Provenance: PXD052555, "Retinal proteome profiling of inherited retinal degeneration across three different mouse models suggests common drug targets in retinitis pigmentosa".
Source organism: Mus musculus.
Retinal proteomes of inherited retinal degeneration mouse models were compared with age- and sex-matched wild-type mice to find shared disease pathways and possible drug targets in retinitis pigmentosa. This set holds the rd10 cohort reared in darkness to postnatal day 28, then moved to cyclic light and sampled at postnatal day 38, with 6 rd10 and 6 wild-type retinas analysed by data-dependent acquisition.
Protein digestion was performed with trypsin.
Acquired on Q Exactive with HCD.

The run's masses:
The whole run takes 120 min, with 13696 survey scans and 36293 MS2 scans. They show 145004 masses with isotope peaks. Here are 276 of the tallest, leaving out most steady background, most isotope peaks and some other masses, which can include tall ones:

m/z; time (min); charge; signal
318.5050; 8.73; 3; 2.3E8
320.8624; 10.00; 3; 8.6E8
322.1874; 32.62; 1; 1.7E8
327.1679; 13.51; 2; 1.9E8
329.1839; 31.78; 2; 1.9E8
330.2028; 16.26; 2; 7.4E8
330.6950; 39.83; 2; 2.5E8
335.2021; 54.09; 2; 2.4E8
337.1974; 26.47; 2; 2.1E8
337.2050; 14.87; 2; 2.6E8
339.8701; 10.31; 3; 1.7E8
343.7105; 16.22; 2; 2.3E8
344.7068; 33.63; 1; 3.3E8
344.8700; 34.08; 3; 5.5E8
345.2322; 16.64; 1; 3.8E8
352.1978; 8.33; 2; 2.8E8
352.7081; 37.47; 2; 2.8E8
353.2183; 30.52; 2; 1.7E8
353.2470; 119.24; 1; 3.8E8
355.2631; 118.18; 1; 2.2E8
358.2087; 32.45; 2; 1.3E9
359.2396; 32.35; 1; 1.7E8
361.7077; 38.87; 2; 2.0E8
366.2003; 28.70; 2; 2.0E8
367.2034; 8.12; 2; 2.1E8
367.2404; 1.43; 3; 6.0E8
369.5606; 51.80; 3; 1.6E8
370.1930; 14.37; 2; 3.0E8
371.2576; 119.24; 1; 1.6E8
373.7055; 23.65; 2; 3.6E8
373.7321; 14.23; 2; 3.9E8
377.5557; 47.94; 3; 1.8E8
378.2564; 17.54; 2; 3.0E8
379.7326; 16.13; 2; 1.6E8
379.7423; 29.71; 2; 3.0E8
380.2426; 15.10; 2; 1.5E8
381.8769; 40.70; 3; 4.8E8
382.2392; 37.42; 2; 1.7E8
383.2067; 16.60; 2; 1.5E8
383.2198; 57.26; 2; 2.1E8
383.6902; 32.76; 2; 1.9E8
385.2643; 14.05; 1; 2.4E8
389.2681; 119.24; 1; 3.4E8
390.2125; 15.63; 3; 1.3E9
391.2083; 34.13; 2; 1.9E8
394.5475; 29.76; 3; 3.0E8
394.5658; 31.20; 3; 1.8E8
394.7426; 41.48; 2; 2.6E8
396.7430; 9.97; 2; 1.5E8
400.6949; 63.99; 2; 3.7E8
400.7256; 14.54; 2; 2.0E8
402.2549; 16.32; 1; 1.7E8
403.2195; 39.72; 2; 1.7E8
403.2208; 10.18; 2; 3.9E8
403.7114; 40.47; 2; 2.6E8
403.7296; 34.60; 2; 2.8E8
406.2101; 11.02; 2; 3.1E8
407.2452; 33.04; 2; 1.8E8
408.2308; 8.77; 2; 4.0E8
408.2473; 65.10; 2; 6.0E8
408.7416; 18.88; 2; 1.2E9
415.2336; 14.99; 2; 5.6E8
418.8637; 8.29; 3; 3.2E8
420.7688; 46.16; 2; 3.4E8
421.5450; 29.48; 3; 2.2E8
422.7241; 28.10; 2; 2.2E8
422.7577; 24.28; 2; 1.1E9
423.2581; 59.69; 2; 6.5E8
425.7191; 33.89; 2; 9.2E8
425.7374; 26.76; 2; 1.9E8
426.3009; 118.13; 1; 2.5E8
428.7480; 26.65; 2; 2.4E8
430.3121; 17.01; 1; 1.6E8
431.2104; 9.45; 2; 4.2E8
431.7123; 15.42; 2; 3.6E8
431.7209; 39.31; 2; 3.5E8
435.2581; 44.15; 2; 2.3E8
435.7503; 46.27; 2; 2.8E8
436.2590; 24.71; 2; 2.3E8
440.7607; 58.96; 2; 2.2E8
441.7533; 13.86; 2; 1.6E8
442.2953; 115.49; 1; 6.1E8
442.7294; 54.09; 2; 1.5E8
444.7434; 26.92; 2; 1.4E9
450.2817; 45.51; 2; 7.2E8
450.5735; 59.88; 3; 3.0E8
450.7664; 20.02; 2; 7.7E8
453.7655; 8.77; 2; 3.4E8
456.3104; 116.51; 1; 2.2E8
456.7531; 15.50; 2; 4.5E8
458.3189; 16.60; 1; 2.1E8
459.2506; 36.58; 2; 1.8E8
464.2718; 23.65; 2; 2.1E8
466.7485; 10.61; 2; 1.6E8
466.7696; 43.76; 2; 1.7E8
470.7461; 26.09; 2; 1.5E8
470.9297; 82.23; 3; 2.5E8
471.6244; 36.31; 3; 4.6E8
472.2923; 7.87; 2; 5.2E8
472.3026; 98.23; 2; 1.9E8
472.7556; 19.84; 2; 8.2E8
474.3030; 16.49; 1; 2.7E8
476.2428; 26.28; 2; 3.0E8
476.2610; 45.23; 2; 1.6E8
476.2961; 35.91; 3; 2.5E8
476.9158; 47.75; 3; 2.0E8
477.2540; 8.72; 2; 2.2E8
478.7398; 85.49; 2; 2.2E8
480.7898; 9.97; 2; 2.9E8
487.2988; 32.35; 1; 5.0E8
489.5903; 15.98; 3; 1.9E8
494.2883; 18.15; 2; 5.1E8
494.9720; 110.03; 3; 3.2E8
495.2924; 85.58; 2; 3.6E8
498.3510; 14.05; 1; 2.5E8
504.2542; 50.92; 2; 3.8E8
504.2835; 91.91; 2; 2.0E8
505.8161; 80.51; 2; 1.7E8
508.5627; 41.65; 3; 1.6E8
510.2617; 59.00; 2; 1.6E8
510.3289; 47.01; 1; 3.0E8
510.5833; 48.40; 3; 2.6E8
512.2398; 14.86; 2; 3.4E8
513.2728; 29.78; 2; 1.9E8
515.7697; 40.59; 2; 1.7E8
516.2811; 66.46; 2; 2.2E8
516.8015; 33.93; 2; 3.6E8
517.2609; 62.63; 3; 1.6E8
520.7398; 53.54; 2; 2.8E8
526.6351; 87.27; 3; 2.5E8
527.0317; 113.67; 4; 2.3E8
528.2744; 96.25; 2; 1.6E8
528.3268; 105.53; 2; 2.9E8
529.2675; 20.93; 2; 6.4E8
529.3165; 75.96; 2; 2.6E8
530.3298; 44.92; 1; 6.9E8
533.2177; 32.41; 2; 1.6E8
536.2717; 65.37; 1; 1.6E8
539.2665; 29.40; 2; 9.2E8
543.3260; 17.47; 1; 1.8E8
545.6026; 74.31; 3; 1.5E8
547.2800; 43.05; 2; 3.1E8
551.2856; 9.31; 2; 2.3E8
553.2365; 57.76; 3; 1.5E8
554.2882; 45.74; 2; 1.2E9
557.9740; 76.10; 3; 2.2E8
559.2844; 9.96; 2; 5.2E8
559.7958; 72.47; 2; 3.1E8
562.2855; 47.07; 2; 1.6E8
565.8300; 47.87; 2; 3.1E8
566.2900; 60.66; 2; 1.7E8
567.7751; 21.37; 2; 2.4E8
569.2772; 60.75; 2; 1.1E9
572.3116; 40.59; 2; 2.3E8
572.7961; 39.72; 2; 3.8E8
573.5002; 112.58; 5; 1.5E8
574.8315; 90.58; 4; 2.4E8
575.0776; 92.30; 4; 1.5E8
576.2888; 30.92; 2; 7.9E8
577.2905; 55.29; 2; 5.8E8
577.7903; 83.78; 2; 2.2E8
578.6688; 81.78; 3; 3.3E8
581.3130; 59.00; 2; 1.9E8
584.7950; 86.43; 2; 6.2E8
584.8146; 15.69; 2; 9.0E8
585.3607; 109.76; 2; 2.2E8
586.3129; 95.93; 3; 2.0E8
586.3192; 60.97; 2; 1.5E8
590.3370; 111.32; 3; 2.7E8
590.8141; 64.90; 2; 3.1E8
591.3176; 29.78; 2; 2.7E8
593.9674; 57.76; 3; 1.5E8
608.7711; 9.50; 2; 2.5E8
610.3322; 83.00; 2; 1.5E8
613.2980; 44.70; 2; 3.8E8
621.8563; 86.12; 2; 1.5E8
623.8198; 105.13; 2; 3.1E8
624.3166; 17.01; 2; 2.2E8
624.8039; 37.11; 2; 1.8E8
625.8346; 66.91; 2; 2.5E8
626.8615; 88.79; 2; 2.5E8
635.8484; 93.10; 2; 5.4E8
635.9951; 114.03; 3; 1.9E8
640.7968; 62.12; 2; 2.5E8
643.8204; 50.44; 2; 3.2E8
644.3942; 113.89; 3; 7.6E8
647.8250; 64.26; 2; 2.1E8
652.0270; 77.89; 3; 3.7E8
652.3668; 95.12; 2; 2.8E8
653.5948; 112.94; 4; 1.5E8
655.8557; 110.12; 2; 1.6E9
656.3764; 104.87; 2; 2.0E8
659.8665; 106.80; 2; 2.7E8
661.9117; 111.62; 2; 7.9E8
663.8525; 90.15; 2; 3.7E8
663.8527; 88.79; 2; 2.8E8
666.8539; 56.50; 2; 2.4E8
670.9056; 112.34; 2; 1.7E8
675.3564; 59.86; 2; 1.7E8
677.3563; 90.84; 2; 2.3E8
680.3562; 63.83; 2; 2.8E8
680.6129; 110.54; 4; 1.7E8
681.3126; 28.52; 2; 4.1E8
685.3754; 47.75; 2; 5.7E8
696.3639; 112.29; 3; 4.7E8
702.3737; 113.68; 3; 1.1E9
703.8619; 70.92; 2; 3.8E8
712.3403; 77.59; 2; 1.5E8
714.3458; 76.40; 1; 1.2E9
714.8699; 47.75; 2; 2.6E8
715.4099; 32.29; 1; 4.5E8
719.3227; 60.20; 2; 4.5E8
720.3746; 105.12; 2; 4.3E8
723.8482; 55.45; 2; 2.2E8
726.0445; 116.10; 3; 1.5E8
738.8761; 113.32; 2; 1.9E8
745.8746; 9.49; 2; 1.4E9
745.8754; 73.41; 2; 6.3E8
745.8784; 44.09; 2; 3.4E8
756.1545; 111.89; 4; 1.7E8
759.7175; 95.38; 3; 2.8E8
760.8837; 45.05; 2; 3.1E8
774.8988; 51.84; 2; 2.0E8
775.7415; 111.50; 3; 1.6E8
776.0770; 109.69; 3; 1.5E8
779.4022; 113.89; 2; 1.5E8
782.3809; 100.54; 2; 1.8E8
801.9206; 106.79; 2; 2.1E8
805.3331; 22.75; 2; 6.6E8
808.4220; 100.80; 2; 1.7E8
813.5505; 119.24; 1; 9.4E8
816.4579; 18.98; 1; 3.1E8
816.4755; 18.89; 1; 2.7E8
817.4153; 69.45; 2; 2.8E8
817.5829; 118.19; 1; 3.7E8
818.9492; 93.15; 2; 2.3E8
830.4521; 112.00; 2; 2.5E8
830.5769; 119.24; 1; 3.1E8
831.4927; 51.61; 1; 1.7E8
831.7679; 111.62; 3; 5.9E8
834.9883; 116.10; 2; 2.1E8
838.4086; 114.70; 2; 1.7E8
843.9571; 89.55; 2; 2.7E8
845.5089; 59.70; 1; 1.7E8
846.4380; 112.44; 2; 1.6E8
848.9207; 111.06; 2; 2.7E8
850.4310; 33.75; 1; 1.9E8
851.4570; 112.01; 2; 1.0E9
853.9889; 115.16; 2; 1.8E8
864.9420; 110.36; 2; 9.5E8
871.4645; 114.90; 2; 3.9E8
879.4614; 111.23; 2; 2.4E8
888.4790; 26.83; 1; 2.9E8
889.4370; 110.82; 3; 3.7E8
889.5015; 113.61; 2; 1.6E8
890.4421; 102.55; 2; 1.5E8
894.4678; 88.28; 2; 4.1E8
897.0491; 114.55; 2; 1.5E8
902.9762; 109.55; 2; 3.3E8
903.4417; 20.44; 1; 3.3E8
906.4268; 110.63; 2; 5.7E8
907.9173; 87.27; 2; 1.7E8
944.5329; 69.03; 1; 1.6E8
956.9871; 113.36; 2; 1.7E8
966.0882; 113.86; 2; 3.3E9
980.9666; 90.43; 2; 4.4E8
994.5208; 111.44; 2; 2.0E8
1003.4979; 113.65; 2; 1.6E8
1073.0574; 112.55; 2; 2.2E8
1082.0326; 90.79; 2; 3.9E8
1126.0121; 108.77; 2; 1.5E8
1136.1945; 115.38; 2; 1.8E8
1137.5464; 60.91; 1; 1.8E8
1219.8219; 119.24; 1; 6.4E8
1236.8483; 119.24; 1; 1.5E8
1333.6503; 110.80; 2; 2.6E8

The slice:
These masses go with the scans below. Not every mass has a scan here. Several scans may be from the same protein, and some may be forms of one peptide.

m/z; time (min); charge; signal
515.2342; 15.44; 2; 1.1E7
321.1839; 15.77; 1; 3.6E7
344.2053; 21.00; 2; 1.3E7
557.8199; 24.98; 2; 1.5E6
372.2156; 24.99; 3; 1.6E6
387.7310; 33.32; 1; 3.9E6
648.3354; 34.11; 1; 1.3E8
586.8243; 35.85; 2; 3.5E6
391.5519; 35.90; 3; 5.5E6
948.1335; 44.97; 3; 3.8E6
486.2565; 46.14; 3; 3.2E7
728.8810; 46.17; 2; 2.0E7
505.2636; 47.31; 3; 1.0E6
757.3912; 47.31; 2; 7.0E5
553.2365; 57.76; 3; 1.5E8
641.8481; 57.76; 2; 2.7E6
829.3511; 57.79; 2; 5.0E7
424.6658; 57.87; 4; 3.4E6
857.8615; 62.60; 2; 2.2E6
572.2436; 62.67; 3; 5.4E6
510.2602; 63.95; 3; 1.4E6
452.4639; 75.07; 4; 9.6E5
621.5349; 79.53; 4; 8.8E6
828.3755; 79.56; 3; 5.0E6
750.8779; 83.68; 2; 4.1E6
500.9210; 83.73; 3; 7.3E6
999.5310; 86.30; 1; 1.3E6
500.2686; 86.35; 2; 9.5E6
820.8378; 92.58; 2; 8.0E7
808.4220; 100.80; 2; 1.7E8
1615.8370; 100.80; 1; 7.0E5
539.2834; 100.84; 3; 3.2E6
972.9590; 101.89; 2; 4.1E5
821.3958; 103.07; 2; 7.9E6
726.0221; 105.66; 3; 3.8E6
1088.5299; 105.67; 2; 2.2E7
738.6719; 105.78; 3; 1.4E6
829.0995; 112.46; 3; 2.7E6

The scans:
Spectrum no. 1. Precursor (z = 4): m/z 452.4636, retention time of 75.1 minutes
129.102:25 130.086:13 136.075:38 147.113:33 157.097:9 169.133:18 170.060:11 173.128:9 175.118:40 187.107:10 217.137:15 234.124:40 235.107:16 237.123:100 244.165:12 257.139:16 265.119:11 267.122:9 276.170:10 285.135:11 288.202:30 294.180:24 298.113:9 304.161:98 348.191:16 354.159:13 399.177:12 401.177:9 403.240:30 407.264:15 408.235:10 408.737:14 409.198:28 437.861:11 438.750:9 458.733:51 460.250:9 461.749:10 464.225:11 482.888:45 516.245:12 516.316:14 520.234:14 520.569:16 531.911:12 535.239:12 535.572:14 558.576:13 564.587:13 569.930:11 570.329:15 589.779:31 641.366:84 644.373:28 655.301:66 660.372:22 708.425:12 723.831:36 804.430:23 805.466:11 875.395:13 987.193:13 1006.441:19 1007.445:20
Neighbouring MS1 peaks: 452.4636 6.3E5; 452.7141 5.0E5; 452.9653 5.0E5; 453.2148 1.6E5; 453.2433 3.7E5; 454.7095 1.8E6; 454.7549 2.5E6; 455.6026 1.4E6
Assignments:
175.118 → y1
304.161 → y2
399.177 → internal NFH
401.177 → y3-H2O
409.198 → y7²⁺
458.733 → y8²⁺
482.888 → y12³⁺
516.245 → y9²⁺
531.911 → y13³⁺
569.930 → y14³⁺
589.779 → y10²⁺
655.301 → y11²⁺
723.831 → y12²⁺
Best candidate: VNFHMFDVGGQRDER
P(correct): 0.99
Protein: Guanine nucleotide-binding protein G(s) subunit alpha isoforms XLas (Gnas, Q6R0H7) (or a close relative)

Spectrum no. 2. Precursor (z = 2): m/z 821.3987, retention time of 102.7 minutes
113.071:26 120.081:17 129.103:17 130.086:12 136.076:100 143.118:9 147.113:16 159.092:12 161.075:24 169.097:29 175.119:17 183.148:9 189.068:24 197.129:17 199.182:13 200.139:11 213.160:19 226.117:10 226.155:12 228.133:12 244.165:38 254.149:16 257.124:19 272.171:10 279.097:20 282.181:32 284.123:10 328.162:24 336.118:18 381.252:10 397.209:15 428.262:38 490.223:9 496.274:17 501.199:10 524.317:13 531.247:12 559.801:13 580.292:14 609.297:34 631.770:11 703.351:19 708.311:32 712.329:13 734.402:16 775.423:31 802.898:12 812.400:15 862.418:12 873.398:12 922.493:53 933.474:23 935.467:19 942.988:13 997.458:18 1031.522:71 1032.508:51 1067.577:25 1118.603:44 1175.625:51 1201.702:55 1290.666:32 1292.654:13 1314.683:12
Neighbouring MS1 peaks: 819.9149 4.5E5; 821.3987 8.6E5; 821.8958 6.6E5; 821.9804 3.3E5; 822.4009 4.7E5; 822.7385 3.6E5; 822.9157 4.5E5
Assignments:
120.081 → immonium F
129.103 → y1-H2O
130.086 → y1-NH3
136.076 → immonium Y
147.113 → y1
161.075 → a2
189.068 → b2
226.155 → y2-H2O
244.165 → y2
254.149 → internal GPV
336.118 → internal YDG
559.801 → y10²⁺
775.423 → y7
812.400 → precursor-H2O²⁺
922.493 → y8
1118.603 → y10
1175.625 → y11
1290.666 → y12
Best candidate: GMYDGPVFDLTTTPK
P(correct): 0.99
Protein: Dihydropyrimidinase-related protein 3 (Dpysl3, Q62188)

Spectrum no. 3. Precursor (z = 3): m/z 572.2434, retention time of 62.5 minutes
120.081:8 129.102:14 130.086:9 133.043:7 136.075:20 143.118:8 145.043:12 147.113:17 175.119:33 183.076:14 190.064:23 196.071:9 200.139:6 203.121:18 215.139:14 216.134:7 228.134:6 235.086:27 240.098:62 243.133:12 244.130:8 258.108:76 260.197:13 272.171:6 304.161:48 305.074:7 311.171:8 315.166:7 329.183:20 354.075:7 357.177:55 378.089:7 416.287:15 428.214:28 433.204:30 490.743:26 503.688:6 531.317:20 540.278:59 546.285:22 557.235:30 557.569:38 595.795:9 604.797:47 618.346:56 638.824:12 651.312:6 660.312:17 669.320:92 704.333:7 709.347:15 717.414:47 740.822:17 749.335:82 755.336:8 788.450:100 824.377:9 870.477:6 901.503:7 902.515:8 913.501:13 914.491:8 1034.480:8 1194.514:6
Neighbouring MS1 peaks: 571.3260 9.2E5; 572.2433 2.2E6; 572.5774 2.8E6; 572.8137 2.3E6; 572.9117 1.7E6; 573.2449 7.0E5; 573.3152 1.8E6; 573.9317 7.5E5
Assignments:
133.043 → immonium C(cam)
136.075 → immonium Y
175.119 → y1
190.064 → a1
304.161 → y2
378.089 → b2
433.204 → y3
490.743 → y7²⁺
503.688 → b7²⁺
540.278 → y8²⁺
546.285 → y4
595.795 → y9-H2O²⁺
604.797 → y9²⁺
660.312 → y10-H2O²⁺
669.320 → y10²⁺
709.347 → y5
740.822 → y11-NH3²⁺
749.335 → y11²⁺
824.377 → y6
Best candidate: [Carbamidomethyl]-C[Carbamidomethyl]C[Carbamidomethyl]EEVRDYIEER
P(correct): 0.90
Protein: Guanine nucleotide-binding protein G(T) subunit gamma-T1 (Gngt1, Q61012)

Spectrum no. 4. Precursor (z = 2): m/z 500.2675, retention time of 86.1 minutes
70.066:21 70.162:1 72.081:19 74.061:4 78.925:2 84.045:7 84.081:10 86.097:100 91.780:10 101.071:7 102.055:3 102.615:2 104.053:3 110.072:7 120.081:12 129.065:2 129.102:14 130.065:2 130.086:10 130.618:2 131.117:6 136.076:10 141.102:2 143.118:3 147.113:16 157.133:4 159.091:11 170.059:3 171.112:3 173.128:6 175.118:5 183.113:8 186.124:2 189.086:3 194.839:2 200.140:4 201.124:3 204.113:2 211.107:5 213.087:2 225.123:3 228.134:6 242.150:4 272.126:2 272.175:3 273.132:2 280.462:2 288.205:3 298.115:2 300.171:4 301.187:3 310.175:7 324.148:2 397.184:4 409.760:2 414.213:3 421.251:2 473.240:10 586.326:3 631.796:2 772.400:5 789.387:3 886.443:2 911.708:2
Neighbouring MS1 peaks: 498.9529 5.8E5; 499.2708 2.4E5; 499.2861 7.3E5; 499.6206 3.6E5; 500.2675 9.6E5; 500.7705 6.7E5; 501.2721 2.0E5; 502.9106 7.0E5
Assignments:
84.081 → immonium K-NH3
86.097 → immonium L/I
129.102 → y1-H2O
130.086 → y1-NH3
136.076 → immonium Y
147.113 → y1
159.091 → immonium W
200.140 → a2
211.107 → b2-NH3
228.134 → b2
272.175 → internal WI-CO
300.171 → internal WI
310.175 → y2
397.184 → b3-NH3
414.213 → b3
473.240 → y3
586.326 → y4
772.400 → y5
886.443 → y6
Best candidate: LNWIYYK
P(correct): 0.99
Protein: Retinoschisin (Rs1, Q9Z1L4)

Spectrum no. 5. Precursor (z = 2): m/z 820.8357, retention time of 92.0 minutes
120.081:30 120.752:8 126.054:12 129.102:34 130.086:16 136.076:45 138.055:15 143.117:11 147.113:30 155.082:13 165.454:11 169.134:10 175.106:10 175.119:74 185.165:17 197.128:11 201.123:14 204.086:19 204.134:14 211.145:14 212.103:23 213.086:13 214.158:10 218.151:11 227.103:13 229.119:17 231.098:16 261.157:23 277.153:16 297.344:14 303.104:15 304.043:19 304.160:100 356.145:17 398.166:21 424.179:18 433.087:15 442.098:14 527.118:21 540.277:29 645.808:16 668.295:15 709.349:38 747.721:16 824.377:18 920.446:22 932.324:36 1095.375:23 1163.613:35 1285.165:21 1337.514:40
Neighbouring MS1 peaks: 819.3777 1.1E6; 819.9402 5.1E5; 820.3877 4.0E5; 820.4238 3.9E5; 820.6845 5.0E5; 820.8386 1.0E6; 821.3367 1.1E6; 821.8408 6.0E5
Compared with scan 3, this peptide measures about 74.05 Da lighter. Recurring here: scan 3's y1, y2, y5, y6 and y8²⁺. Moved by the same mass: scan 3's b2 to 304.043.
Assignments:
136.076 → immonium Y
175.119 → y1
304.043 → b2
304.160 → y2
433.087 → b3
540.277 → y8²⁺
709.349 → y5
824.377 → y6
932.324 → b7
1095.375 → b8
1337.514 → b10
Best candidate: C[Pyro-carbamidomethyl]C[Carbamidomethyl]EEVRDYIEER
P(correct): 0.90
Protein: Guanine nucleotide-binding protein G(T) subunit gamma-T1 (Gngt1, Q61012)

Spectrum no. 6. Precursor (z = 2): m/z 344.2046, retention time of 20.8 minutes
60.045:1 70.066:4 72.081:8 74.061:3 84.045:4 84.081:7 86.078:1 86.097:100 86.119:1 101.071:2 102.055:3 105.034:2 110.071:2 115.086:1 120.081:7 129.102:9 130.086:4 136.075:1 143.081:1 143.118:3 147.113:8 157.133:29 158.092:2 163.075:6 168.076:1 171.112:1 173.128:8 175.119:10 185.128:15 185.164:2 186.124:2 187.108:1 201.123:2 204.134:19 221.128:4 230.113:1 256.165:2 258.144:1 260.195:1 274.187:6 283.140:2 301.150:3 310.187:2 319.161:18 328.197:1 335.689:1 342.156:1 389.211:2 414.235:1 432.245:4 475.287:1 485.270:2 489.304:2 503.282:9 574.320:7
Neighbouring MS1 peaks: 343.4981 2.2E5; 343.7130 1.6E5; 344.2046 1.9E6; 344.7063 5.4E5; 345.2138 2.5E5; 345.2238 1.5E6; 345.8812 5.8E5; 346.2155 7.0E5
Assignments:
72.081 → immonium V
84.045 → immonium E-H2O
84.081 → immonium K-NH3
86.097 → immonium L/I
102.055 → immonium E
129.102 → y1-H2O
130.086 → y1-NH3
143.118 → internal AV-CO
147.113 → y1
157.133 → a2
171.112 → internal AV
185.128 → b2
186.124 → y2-H2O
187.108 → y2-NH3
204.134 → y2
256.165 → b3
335.689 → precursor-NH3²⁺
414.235 → y4-H2O
432.245 → y4
485.270 → y5-H2O
503.282 → y5
Best candidate: ALAVEGK
P(correct): 0.60

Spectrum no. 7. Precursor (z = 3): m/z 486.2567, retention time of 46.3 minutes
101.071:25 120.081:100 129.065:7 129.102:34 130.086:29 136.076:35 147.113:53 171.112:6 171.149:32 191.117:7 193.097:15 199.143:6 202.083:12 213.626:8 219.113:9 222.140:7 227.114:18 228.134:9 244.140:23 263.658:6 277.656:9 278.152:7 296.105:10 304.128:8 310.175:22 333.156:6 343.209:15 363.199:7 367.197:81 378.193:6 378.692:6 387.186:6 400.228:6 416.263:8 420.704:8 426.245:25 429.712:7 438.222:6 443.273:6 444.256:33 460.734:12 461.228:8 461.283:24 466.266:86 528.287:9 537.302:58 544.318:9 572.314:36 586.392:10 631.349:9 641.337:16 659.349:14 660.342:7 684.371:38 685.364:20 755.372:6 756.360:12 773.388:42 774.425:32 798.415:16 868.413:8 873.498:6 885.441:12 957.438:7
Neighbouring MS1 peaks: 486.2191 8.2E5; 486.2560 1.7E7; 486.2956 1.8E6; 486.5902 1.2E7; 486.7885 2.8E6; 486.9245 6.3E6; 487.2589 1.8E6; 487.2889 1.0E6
Assignments:
101.071 → immonium Q
120.081 → immonium F
129.102 → y1-H2O
130.086 → y1-NH3
136.076 → immonium Y
147.113 → y1
171.112 → internal AV
191.117 → internal FA-CO
202.083 → internal SN
213.626 → b4-H2O²⁺
219.113 → internal FA
227.114 → b2-NH3
228.134 → internal AVG
244.140 → b2
277.656 → b5-H2O²⁺
310.175 → y2
333.156 → internal NFA
343.209 → b3
367.197 → y3
378.193 → b7-H2O²⁺
416.263 → a4
426.245 → b4-H2O
444.256 → b4
460.734 → b8²⁺
466.266 → y4
537.302 → y5
544.318 → a5
572.314 → b5
631.349 → a6
641.337 → b6-H2O
659.349 → b6
684.371 → y6
685.364 → y12²⁺
755.372 → b7-H2O
756.360 → b7-NH3
773.388 → b7
798.415 → y7
868.413 → y8-NH3
885.441 → y8
Best candidate: SRVTQSNFAVGYK
P(correct): 0.99
Protein: Non-selective voltage-gated ion channel VDAC1 (Vdac1, Q60932)

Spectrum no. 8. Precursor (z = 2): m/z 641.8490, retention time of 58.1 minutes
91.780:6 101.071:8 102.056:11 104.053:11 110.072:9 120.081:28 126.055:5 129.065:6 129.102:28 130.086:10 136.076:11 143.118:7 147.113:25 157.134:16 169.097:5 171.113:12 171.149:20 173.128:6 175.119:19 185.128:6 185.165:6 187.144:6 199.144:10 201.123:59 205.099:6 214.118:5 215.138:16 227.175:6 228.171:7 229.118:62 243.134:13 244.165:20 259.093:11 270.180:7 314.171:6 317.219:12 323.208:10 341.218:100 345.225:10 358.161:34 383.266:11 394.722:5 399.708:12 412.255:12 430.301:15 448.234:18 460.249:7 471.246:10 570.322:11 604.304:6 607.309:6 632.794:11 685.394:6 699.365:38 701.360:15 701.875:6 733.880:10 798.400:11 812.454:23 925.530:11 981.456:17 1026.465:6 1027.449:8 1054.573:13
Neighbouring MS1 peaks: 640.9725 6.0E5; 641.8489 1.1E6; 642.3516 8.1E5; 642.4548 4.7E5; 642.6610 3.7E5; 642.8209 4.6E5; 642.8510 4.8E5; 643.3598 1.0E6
Assignments:
102.056 → immonium E
129.102 → y1-H2O
130.086 → y1-NH3
147.113 → y1
169.097 → internal AP
201.123 → a2
215.138 → internal EL-CO
227.175 → internal LI
229.118 → b2
243.134 → internal EL
244.165 → y2
259.093 → internal EE
323.208 → y3-H2O
341.218 → y3
358.161 → b3
412.255 → y4
471.246 → b4
570.322 → y6
699.365 → y7
812.454 → y8
925.530 → y9
1054.573 → y10
Best candidate: VEELIESAAPPK
P(correct): 0.99
Protein: Arkadia (RNF111) N-terminal like PKA signaling regulator 2N (Ark2n, Q0VAW6)

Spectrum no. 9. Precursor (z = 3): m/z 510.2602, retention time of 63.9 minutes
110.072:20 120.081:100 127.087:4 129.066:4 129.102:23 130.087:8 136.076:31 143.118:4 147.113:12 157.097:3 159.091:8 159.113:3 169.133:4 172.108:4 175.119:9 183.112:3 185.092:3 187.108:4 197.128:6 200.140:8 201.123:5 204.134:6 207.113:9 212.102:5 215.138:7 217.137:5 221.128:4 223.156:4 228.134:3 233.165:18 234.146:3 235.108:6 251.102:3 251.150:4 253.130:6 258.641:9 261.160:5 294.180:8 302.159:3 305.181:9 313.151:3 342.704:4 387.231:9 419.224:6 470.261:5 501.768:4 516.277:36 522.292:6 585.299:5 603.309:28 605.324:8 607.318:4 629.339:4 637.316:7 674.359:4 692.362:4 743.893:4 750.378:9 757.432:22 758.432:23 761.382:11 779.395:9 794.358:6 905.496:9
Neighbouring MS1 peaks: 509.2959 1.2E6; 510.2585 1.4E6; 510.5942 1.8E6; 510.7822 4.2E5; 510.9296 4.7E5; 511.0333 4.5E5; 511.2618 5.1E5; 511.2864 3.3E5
Assignments:
120.081 → immonium F
129.102 → y1-H2O
130.087 → y1-NH3
147.113 → y1
157.097 → internal SP-CO
185.092 → internal SP
187.108 → y2-NH3
197.128 → internal LT-H2O
204.134 → y2
207.113 → internal SF-CO
212.102 → internal PN
215.138 → internal LT
235.108 → internal SF
258.641 → y5²⁺
302.159 → y6²⁺
305.181 → y3
313.151 → internal PNT
419.224 → y4
516.277 → y5
585.299 → y6-H2O
603.309 → y6
605.324 → b5
692.362 → b6
750.378 → y7
761.382 → b7-H2O
779.395 → b7
Best candidate: KLTFDSSFSPNTGK
P(correct): 0.99
Protein: Non-selective voltage-gated ion channel VDAC1 (Vdac1, Q60932)

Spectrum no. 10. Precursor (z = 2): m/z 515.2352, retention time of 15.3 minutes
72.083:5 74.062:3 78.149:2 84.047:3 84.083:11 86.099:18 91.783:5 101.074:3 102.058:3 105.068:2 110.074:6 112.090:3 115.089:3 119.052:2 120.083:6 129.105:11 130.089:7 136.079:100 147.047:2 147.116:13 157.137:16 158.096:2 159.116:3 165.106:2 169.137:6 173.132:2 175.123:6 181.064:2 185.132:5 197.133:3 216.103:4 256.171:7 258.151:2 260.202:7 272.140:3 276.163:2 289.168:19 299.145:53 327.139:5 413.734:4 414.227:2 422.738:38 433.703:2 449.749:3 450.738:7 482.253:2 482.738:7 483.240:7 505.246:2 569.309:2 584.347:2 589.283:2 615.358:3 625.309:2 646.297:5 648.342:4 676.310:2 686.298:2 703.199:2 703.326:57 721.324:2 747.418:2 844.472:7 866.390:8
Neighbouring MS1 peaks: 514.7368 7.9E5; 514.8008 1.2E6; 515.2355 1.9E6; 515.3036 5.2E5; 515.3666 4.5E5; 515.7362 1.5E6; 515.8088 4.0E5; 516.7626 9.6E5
Assignments: no ion series assigned
Best candidate: unidentified

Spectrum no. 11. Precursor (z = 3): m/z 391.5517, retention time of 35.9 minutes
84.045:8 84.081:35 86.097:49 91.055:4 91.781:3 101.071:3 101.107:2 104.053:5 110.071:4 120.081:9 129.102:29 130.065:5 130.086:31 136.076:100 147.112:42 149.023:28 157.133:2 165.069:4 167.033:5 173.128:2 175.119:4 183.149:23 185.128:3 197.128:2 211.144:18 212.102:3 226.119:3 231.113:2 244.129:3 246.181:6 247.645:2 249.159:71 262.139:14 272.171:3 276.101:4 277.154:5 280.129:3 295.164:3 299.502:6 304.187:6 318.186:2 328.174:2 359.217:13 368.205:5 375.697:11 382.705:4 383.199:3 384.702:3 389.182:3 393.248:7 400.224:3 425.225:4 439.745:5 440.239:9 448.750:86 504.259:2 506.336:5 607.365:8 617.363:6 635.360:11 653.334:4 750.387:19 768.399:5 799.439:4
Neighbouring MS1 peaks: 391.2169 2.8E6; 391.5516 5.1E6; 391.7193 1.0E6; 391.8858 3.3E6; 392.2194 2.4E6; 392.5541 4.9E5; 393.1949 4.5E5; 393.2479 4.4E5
Assignments:
84.081 → immonium K-NH3
86.097 → immonium L/I
101.107 → immonium K
129.102 → y1-H2O
130.086 → y1-NH3
136.076 → immonium Y
147.112 → y1
183.149 → internal IP-CO
211.144 → internal IP
212.102 → internal PN
244.129 → y2-H2O
249.159 → a2
262.139 → y2
277.154 → b2
299.502 → y8³⁺
328.174 → internal NRG
368.205 → internal PNR
400.224 → y7²⁺
425.225 → internal PNRG
439.745 → y8-H2O²⁺
440.239 → y8-NH3²⁺
448.750 → y8²⁺
635.360 → internal PNRGPL
799.439 → y7
Best candidate: YIPNRGPLDK
P(correct): 0.90
Protein: Large ribosomal subunit protein uL16 (Rpl10, Q6ZWV3)

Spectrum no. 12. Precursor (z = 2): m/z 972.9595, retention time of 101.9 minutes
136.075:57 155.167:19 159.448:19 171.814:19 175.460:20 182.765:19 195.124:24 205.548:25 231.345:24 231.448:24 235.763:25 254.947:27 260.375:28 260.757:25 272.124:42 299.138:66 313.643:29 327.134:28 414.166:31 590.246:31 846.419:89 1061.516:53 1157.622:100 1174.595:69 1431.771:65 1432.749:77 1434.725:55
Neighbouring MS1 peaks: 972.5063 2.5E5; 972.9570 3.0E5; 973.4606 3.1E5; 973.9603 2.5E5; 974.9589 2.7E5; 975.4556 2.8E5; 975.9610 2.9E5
Assignments:
136.075 → immonium Y
299.138 → a2
327.134 → b2
414.166 → b3
846.419 → y8
1061.516 → y10
1174.595 → y11
Best candidate: YYSLDELSQGGVEEDLK
P(correct): 0.90
Protein: Serine/threonine-protein phosphatase CPPED1 (Cpped1, Q8BFS6)

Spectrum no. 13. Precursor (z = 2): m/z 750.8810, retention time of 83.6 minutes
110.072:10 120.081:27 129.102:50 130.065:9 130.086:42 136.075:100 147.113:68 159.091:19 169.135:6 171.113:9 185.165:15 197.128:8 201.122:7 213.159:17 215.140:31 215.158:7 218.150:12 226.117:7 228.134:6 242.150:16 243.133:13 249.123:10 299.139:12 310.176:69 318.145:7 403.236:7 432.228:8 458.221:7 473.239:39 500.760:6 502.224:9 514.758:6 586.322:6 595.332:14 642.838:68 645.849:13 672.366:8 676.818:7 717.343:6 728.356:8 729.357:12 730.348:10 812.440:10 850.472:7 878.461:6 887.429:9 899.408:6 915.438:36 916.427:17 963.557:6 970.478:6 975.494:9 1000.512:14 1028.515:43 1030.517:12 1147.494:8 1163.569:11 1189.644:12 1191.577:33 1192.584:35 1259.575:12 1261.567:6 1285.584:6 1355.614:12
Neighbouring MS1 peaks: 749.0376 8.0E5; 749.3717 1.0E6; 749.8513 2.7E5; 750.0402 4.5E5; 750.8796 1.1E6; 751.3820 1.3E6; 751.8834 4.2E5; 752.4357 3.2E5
Against scan 4, this peptide measures about 501.23 Da heavier. The peaks in common include scan 4's y1, y2, y3 and y4. Moved by the same mass: that scan's b2 to 729.357 (b6 here), b3 to 915.438 (b7 here).
Assignments:
129.102 → y1-H2O
130.086 → y1-NH3
136.075 → immonium Y
147.113 → y1
159.091 → immonium W
228.134 → internal LN
310.176 → y2
458.221 → b7²⁺
473.239 → y3
502.224 → b4
514.758 → b8²⁺
586.322 → y4
642.838 → y9²⁺
729.357 → b6
915.438 → b7
1028.515 → b8
1191.577 → b9
1192.584 → b9+i
Best candidate: TDERLNWIYYK
P(correct): 0.99
Protein: Retinoschisin (Rs1, Q9Z1L4)

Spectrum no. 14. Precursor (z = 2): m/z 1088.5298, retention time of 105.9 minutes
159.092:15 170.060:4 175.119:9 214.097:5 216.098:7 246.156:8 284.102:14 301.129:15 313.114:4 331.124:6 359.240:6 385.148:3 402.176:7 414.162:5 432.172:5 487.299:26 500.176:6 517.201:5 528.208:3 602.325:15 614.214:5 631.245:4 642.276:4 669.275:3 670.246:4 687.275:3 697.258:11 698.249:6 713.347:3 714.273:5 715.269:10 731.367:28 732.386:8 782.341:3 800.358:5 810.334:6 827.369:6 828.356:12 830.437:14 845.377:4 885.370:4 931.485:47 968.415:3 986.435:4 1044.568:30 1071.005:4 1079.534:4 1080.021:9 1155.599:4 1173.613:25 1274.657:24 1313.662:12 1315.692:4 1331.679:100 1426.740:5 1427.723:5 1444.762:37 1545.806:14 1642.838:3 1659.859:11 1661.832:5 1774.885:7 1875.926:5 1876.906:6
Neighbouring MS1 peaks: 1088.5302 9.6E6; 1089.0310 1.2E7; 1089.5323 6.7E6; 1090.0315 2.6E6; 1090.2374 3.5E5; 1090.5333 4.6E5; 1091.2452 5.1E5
Assignments:
159.092 → immonium W
175.119 → y1
216.098 → internal NT
246.156 → y2
284.102 → b2-NH3
301.129 → b2
313.114 → internal NTD-H2O
331.124 → internal NTD
359.240 → y3
385.148 → b3-NH3
402.176 → b3
432.172 → internal TDNT
487.299 → y4
500.176 → b4-NH3
517.201 → b4
602.325 → y5
614.214 → b5-NH3
631.245 → b5
715.269 → b6-NH3
731.367 → y6
827.369 → b7-H2O
828.356 → b7-NH3
830.437 → y7
845.377 → b7
885.370 → b8-NH3
931.485 → y8
1044.568 → y9
1080.021 → precursor-NH3²⁺
1155.599 → y10-H2O
1173.613 → y10
1274.657 → y11
1313.662 → y12-H2O
1331.679 → y12
1426.740 → y13-H2O
1427.723 → y13-NH3
1444.762 → y13
1545.806 → y14
1642.838 → y15-NH3
1659.859 → y15
1774.885 → y16
1875.926 → y17
Best candidate: WNTDNTLGTEITVEDQLAR
P(correct): 0.99
Protein: Non-selective voltage-gated ion channel VDAC1 (Vdac1, Q60932)

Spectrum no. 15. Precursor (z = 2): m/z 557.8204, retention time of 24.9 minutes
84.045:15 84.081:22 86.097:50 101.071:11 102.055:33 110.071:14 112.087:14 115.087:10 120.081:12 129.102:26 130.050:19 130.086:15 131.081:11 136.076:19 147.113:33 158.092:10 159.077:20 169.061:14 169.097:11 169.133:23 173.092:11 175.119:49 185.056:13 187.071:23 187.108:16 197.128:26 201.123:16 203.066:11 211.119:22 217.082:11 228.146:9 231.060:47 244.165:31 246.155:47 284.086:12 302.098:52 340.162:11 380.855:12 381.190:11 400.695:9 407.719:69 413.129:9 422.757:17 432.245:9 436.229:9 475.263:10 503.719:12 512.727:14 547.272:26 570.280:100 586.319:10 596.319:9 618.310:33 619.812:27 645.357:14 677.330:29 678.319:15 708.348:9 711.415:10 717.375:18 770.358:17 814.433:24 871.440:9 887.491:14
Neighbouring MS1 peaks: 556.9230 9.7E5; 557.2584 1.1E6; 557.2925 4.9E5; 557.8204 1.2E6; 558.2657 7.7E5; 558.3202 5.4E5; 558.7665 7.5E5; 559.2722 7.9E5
Assignments:
84.045 → immonium E-H2O
86.097 → immonium L/I
102.055 → immonium E
112.087 → immonium R-NH3
158.092 → y1-NH3
175.119 → y1
211.119 → b2-NH3
228.146 → b2
246.155 → y2
340.162 → b3-NH3
475.263 → y5
711.415 → b7
887.491 → y9
Best candidate: ARELAVATGAR
P(correct): 0.99
Protein: Regulator of G-protein signaling 9-binding protein (Rgs9bp, Q148R9)

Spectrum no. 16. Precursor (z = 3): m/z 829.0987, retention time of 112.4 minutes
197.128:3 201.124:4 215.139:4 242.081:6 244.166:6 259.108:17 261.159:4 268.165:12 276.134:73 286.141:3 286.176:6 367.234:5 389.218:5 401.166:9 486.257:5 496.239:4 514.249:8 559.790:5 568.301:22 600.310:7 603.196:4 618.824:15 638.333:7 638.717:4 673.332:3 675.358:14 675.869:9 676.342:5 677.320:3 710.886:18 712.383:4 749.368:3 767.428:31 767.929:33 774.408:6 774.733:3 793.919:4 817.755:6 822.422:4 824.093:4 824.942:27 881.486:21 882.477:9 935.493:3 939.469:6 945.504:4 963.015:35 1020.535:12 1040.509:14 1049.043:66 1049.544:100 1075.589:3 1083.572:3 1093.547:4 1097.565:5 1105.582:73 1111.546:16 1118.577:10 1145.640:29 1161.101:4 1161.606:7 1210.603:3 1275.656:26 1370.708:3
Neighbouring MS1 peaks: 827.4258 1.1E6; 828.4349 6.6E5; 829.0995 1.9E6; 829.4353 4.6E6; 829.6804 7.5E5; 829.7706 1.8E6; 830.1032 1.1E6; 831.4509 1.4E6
Assignments:
197.128 → internal IT-H2O
215.139 → internal IT
259.108 → b2-NH3
268.165 → internal AIT-H2O
276.134 → b2
286.141 → internal IGD
286.176 → internal AIT
389.218 → b3
559.790 → y11-NH3²⁺
568.301 → y11²⁺
600.310 → y6
618.824 → y12²⁺
710.886 → y14²⁺
767.428 → y15²⁺
767.929 → y15²⁺+i
824.942 → y16²⁺
881.486 → y17²⁺
963.015 → y18²⁺
1020.535 → y19²⁺
1049.043 → y20²⁺
1049.544 → y20²⁺+i
1105.582 → y21²⁺
1118.577 → y11-NH3
1161.101 → y22-NH3²⁺
1161.606 → y22-NH3²⁺+i
Best candidate: FQIGDYLDIAITPPNRAPPSSGR
P(correct): 0.99
Protein: Histone deacetylase complex subunit SAP18 (Sap18, O55128)

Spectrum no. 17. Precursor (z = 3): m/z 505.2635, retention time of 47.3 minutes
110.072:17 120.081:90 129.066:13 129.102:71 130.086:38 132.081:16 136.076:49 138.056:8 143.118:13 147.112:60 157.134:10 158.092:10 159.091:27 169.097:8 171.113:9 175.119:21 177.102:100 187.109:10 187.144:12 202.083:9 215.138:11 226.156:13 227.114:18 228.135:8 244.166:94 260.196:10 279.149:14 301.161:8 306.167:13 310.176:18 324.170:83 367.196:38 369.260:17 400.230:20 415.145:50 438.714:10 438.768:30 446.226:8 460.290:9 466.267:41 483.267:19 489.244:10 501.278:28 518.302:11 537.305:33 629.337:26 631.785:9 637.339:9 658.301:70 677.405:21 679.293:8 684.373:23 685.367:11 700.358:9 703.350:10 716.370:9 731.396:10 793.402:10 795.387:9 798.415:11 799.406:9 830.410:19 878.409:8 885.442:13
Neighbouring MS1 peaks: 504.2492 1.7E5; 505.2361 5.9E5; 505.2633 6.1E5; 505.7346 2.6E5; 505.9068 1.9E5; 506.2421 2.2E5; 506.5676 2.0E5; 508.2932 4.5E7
Against scan 7, the neutral mass is about 57.02 Da heavier. Recurring here: scan 7's y2, y3, y4, y5, y6, y7, y8 and y12²⁺. Shifted by that mass: that scan's b2 to 301.161, b3 to 400.230, b4 to 501.278, b5 to 629.337, b6 to 716.370.
Assignments:
120.081 → immonium F
129.102 → y1-H2O
130.086 → y1-NH3
136.076 → immonium Y
147.112 → y1
228.135 → internal AVG
301.161 → b2
306.167 → b5-H2O²⁺
310.176 → y2
367.196 → y3
400.230 → b3
466.267 → y4
483.267 → b4-H2O
489.244 → b8²⁺
501.278 → b4
537.305 → y5
629.337 → b5
684.373 → y6
685.367 → y12²⁺
716.370 → b6
798.415 → y7
830.410 → b7
885.442 → y8
Best candidate: [Carbamidomethyl]-SRVTQSNFAVGYK
P(correct): 0.85
Protein: Non-selective voltage-gated ion channel VDAC1 (Vdac1, Q60932)

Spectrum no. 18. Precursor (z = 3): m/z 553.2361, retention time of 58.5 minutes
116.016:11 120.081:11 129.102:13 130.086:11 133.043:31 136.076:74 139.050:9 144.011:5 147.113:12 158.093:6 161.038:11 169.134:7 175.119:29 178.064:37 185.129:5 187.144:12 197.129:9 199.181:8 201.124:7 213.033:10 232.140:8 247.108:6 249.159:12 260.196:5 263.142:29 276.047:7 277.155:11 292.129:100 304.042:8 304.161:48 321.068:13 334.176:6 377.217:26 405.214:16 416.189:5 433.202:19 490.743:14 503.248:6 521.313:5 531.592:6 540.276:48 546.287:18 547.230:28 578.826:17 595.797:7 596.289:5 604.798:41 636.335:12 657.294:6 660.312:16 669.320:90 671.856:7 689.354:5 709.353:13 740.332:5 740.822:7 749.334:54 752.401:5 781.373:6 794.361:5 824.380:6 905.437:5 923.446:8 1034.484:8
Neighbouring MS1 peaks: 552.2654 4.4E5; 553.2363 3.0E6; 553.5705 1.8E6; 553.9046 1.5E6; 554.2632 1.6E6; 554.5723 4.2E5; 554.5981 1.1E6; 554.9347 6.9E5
Against scan 3, this peptide measures about 57.02 Da lighter. Recurring here: that scan's y4, y5, y6, y7²⁺, y8²⁺, y9²⁺, y10²⁺ and y11²⁺. Moved by the same mass: that scan's b2 to 321.068.
Assignments:
133.043 → a1
136.076 → immonium Y
158.093 → y1-NH3
175.119 → y1
249.159 → internal YI-CO
277.155 → internal YI
304.161 → y2
321.068 → b2
433.202 → y3
490.743 → y7²⁺
540.276 → y8²⁺
546.287 → y4
547.230 → precursor-H2O³⁺
595.797 → y9-H2O²⁺
596.289 → y9-NH3²⁺
604.798 → y9²⁺
660.312 → y10-H2O²⁺
669.320 → y10²⁺
709.353 → y5
740.332 → y11-H2O²⁺
740.822 → y11-NH3²⁺
749.334 → y11²⁺
824.380 → y6
Best candidate: C[Carbamidomethyl]C[Carbamidomethyl]EEVRDYIEER
P(correct): 0.99
Protein: Guanine nucleotide-binding protein G(T) subunit gamma-T1 (Gngt1, Q61012)

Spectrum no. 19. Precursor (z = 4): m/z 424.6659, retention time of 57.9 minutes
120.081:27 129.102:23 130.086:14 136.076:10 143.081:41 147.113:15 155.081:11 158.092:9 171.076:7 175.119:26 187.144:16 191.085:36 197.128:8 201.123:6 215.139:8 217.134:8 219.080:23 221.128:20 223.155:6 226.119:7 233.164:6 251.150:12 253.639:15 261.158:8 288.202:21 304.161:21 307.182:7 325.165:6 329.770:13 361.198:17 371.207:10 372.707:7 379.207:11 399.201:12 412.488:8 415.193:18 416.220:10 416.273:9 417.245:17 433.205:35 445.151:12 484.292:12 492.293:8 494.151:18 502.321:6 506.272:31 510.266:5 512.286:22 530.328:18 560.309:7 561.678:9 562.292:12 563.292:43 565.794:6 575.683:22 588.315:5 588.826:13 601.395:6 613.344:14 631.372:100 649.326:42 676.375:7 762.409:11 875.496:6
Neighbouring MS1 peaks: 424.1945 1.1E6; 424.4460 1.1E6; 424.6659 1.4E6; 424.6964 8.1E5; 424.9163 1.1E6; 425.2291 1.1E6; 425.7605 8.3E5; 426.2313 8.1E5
Assignments:
136.076 → immonium Y
158.092 → y1-NH3
175.119 → y1
304.161 → y2
415.193 → y3-H2O
433.205 → y3
494.151 → b7²⁺
575.683 → b8²⁺
Best candidate: C[Carbamidomethyl]C[Carbamidomethyl]EEVRDYIEER with a calcium ion in place of two protons (+37.947 Da) (unlocalised)
P(correct): 0.40
Protein: Guanine nucleotide-binding protein G(T) subunit gamma-T1 (Gngt1, Q61012), if the peptide is right

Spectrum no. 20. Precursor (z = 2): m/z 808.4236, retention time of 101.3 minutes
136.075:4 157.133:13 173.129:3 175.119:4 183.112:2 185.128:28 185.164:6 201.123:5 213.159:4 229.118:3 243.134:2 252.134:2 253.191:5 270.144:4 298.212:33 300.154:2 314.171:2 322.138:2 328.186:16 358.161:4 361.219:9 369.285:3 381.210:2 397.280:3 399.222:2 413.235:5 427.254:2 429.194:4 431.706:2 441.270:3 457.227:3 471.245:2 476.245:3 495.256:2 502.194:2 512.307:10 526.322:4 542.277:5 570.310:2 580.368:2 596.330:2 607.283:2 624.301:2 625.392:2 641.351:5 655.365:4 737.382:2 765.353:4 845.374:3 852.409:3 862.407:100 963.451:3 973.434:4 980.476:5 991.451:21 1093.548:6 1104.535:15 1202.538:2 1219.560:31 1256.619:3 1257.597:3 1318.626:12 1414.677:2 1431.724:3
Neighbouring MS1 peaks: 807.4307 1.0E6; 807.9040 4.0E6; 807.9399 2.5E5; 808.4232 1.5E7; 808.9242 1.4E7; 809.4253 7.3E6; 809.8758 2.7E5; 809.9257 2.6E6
Assignments:
157.133 → a2
175.119 → y1
185.128 → b2
185.164 → internal LV-CO
201.123 → internal DL-CO
213.159 → internal LV
229.118 → internal DL
243.134 → internal LE
298.212 → b3
328.186 → internal LVD
358.161 → internal DLE
361.219 → y3
369.285 → a4
397.280 → b4
431.706 → y8²⁺
441.270 → internal ILVD
457.227 → internal VDLE
476.245 → y4
502.194 → internal PGTMD
512.307 → b5
607.283 → y5
625.392 → b6
765.353 → y7
845.374 → y8-NH3
862.407 → y8
973.434 → y9-H2O
991.451 → y9
1104.535 → y10
1202.538 → y11-NH3
1219.560 → y11
1318.626 → y12
1414.677 → y13-NH3
1431.724 → y13
Best candidate: AILVDLEPGTMDSVR
P(correct): 0.99
Protein: Tubulin beta-2A chain (Tubb2a, Q7TMM9) (or a close relative)

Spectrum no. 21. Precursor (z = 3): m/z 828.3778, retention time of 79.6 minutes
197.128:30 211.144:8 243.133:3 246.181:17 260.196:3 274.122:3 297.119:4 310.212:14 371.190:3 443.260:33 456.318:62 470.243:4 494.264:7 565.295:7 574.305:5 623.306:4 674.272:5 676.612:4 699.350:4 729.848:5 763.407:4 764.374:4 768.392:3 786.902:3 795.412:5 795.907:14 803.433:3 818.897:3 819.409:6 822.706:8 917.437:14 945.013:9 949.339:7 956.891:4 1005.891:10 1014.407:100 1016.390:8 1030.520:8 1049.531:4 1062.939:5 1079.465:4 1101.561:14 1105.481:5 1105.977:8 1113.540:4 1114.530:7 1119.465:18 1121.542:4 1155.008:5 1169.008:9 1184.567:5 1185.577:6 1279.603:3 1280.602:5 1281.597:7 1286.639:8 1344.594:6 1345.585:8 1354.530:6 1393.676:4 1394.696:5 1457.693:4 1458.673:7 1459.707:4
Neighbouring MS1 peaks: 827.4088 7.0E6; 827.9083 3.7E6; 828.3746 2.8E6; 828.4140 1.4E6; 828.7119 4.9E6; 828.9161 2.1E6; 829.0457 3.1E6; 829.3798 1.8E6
Assignments:
211.144 → internal PL
246.181 → y2
310.212 → internal PLV
456.318 → y4
565.295 → y10²⁺
822.706 → precursor-NH3³⁺
956.891 → b15²⁺
1005.891 → b16-NH3²⁺
1014.407 → b16²⁺
1062.939 → b17²⁺
1119.465 → b18²⁺
1169.008 → b19²⁺
1354.530 → b10
Best candidate: C[Carbamidomethyl]C[Carbamidomethyl]EEVRDYIEERSGEDPLVK
P(correct): 0.90
Protein: Guanine nucleotide-binding protein G(T) subunit gamma-T1 (Gngt1, Q61012)
Further peaks fit a co-eluting peptide: LEQGQAIDDLMPAQK (2+), giving b2 243.133, b3 371.190, y4 443.260, y8 917.437, y9 1030.520, y10 1101.561, y12 1286.639

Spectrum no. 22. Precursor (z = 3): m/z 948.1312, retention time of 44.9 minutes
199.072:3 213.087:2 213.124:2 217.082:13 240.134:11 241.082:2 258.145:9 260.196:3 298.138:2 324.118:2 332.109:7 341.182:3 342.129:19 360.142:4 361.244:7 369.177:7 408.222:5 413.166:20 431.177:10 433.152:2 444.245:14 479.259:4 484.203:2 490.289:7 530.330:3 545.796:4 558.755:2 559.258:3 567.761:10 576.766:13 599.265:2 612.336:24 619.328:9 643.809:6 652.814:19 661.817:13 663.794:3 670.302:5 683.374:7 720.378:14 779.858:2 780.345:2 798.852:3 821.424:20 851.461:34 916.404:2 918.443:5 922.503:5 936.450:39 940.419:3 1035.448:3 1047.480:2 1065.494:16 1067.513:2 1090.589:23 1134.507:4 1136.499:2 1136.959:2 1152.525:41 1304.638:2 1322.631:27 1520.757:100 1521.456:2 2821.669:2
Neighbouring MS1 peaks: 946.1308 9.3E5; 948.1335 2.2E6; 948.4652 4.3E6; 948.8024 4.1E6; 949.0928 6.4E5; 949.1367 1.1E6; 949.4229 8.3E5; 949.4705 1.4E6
Assignments: no ion series assigned
Best candidate: no peptide assigned

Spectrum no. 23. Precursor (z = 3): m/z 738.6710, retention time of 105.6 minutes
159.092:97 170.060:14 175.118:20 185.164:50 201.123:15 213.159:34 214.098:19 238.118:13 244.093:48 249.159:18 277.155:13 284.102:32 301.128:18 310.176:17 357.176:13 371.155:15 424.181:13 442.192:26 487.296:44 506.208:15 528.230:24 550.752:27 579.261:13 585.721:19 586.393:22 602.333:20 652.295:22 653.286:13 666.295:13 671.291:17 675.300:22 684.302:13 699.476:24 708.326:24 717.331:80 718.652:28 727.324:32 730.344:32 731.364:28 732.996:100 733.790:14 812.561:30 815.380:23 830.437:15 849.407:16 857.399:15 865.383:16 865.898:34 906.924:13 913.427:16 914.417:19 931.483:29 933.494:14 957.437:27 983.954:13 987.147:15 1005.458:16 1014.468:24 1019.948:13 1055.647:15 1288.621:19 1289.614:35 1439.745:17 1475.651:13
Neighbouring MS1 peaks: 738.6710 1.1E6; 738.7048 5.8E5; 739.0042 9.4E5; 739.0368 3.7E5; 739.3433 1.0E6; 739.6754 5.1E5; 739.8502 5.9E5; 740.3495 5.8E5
Relative to scan 14, the neutral mass is about 37.95 Da heavier. Shared peaks include scan 14's b2, y1, y4, y5, y6, y7 and y8.
Assignments:
159.092 → immonium W
175.118 → y1
284.102 → b2-NH3
301.128 → b2
357.176 → y6-H2O²⁺
487.296 → y4
602.333 → y5
731.364 → y6
732.996 → precursor-NH3³⁺
830.437 → y7
849.407 → y15²⁺
906.924 → y16²⁺
931.483 → y8
957.437 → y17²⁺
1005.458 → y18-H2O²⁺
1014.468 → y18²⁺
Best candidate: WNTDNTLGTEITVEDQLAR with a calcium ion in place of two protons (+37.947 Da); the site is not settled
P(correct): 0.90
Protein: Non-selective voltage-gated ion channel VDAC1 (Vdac1, Q60932)

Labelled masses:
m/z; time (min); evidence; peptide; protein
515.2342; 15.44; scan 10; unknown; -
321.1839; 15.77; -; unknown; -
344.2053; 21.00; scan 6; ALAVEGK (uncertain); -
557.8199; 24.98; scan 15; ARELAVATGAR; Rgs9bp
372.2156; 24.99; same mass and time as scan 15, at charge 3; ARELAVATGAR; Rgs9bp
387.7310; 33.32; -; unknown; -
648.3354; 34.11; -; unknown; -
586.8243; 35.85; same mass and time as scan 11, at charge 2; YIPNRGPLDK; Rpl10
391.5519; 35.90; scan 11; YIPNRGPLDK; Rpl10
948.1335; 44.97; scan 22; unknown; -
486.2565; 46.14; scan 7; SRVTQSNFAVGYK; Vdac1
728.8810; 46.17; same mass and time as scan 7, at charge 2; SRVTQSNFAVGYK; Vdac1
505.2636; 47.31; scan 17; [Carbamidomethyl]-SRVTQSNFAVGYK; Vdac1
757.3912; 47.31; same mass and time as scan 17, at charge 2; [Carbamidomethyl]-SRVTQSNFAVGYK; Vdac1
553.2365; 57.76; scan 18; C[Carbamidomethyl]C[Carbamidomethyl]EEVRDYIEER; Gngt1
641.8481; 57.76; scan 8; VEELIESAAPPK; Ark2n
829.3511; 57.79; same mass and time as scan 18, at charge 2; C[Carbamidomethyl]C[Carbamidomethyl]EEVRDYIEER; Gngt1
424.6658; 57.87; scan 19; C[Carbamidomethyl]C[Carbamidomethyl]EEVRDYIEER plus a calcium ion in place of two protons (+37.947 Da), site not determined (only a guess); Gngt1, if the peptide is right
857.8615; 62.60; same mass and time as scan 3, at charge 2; [Carbamidomethyl]-C[Carbamidomethyl]C[Carbamidomethyl]EEVRDYIEER; Gngt1
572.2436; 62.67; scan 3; [Carbamidomethyl]-C[Carbamidomethyl]C[Carbamidomethyl]EEVRDYIEER; Gngt1
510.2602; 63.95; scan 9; KLTFDSSFSPNTGK; Vdac1
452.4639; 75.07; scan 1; VNFHMFDVGGQRDER; Gnas (or a close relative)
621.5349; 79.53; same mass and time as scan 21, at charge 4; C[Carbamidomethyl]C[Carbamidomethyl]EEVRDYIEERSGEDPLVK; Gngt1
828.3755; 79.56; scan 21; C[Carbamidomethyl]C[Carbamidomethyl]EEVRDYIEERSGEDPLVK; Gngt1
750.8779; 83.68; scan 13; TDERLNWIYYK; Rs1
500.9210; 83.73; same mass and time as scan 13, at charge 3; TDERLNWIYYK; Rs1
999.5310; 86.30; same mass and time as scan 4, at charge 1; LNWIYYK; Rs1
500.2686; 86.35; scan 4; LNWIYYK; Rs1
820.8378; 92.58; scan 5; C[Pyro-carbamidomethyl]C[Carbamidomethyl]EEVRDYIEER; Gngt1
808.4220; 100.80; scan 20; AILVDLEPGTMDSVR; Tubb2a (or a close relative)
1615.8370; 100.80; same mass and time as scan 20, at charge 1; AILVDLEPGTMDSVR; Tubb2a (or a close relative)
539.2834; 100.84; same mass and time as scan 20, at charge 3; AILVDLEPGTMDSVR; Tubb2a (or a close relative)
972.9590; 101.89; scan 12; YYSLDELSQGGVEEDLK; Cpped1
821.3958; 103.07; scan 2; GMYDGPVFDLTTTPK; Dpysl3
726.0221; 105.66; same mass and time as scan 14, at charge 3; WNTDNTLGTEITVEDQLAR; Vdac1
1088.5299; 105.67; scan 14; WNTDNTLGTEITVEDQLAR; Vdac1
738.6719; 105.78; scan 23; WNTDNTLGTEITVEDQLAR plus a calcium ion in place of two protons (+37.947 Da), site not determined; Vdac1
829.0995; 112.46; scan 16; FQIGDYLDIAITPPNRAPPSSGR; Sap18

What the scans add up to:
- Scans 3, 5, 18 and 21: 2 peptides of Guanine nucleotide-binding protein G(T) subunit gamma-T1 (Gngt1, Q61012). These scans cover residues 36-55 of its 74 residues. Scan 19 may belong here too.
- Scans 4 and 13: 2 peptides of Retinoschisin (Rs1, Q9Z1L4). These scans cover residues 157-167 of its 224 residues.
- Scans 7, 9, 14, 17 and 23: 3 peptides of Non-selective voltage-gated ion channel VDAC1 (Vdac1, Q60932). These scans cover residues 88-106, 109-122 and 175-187 of its 296 residues.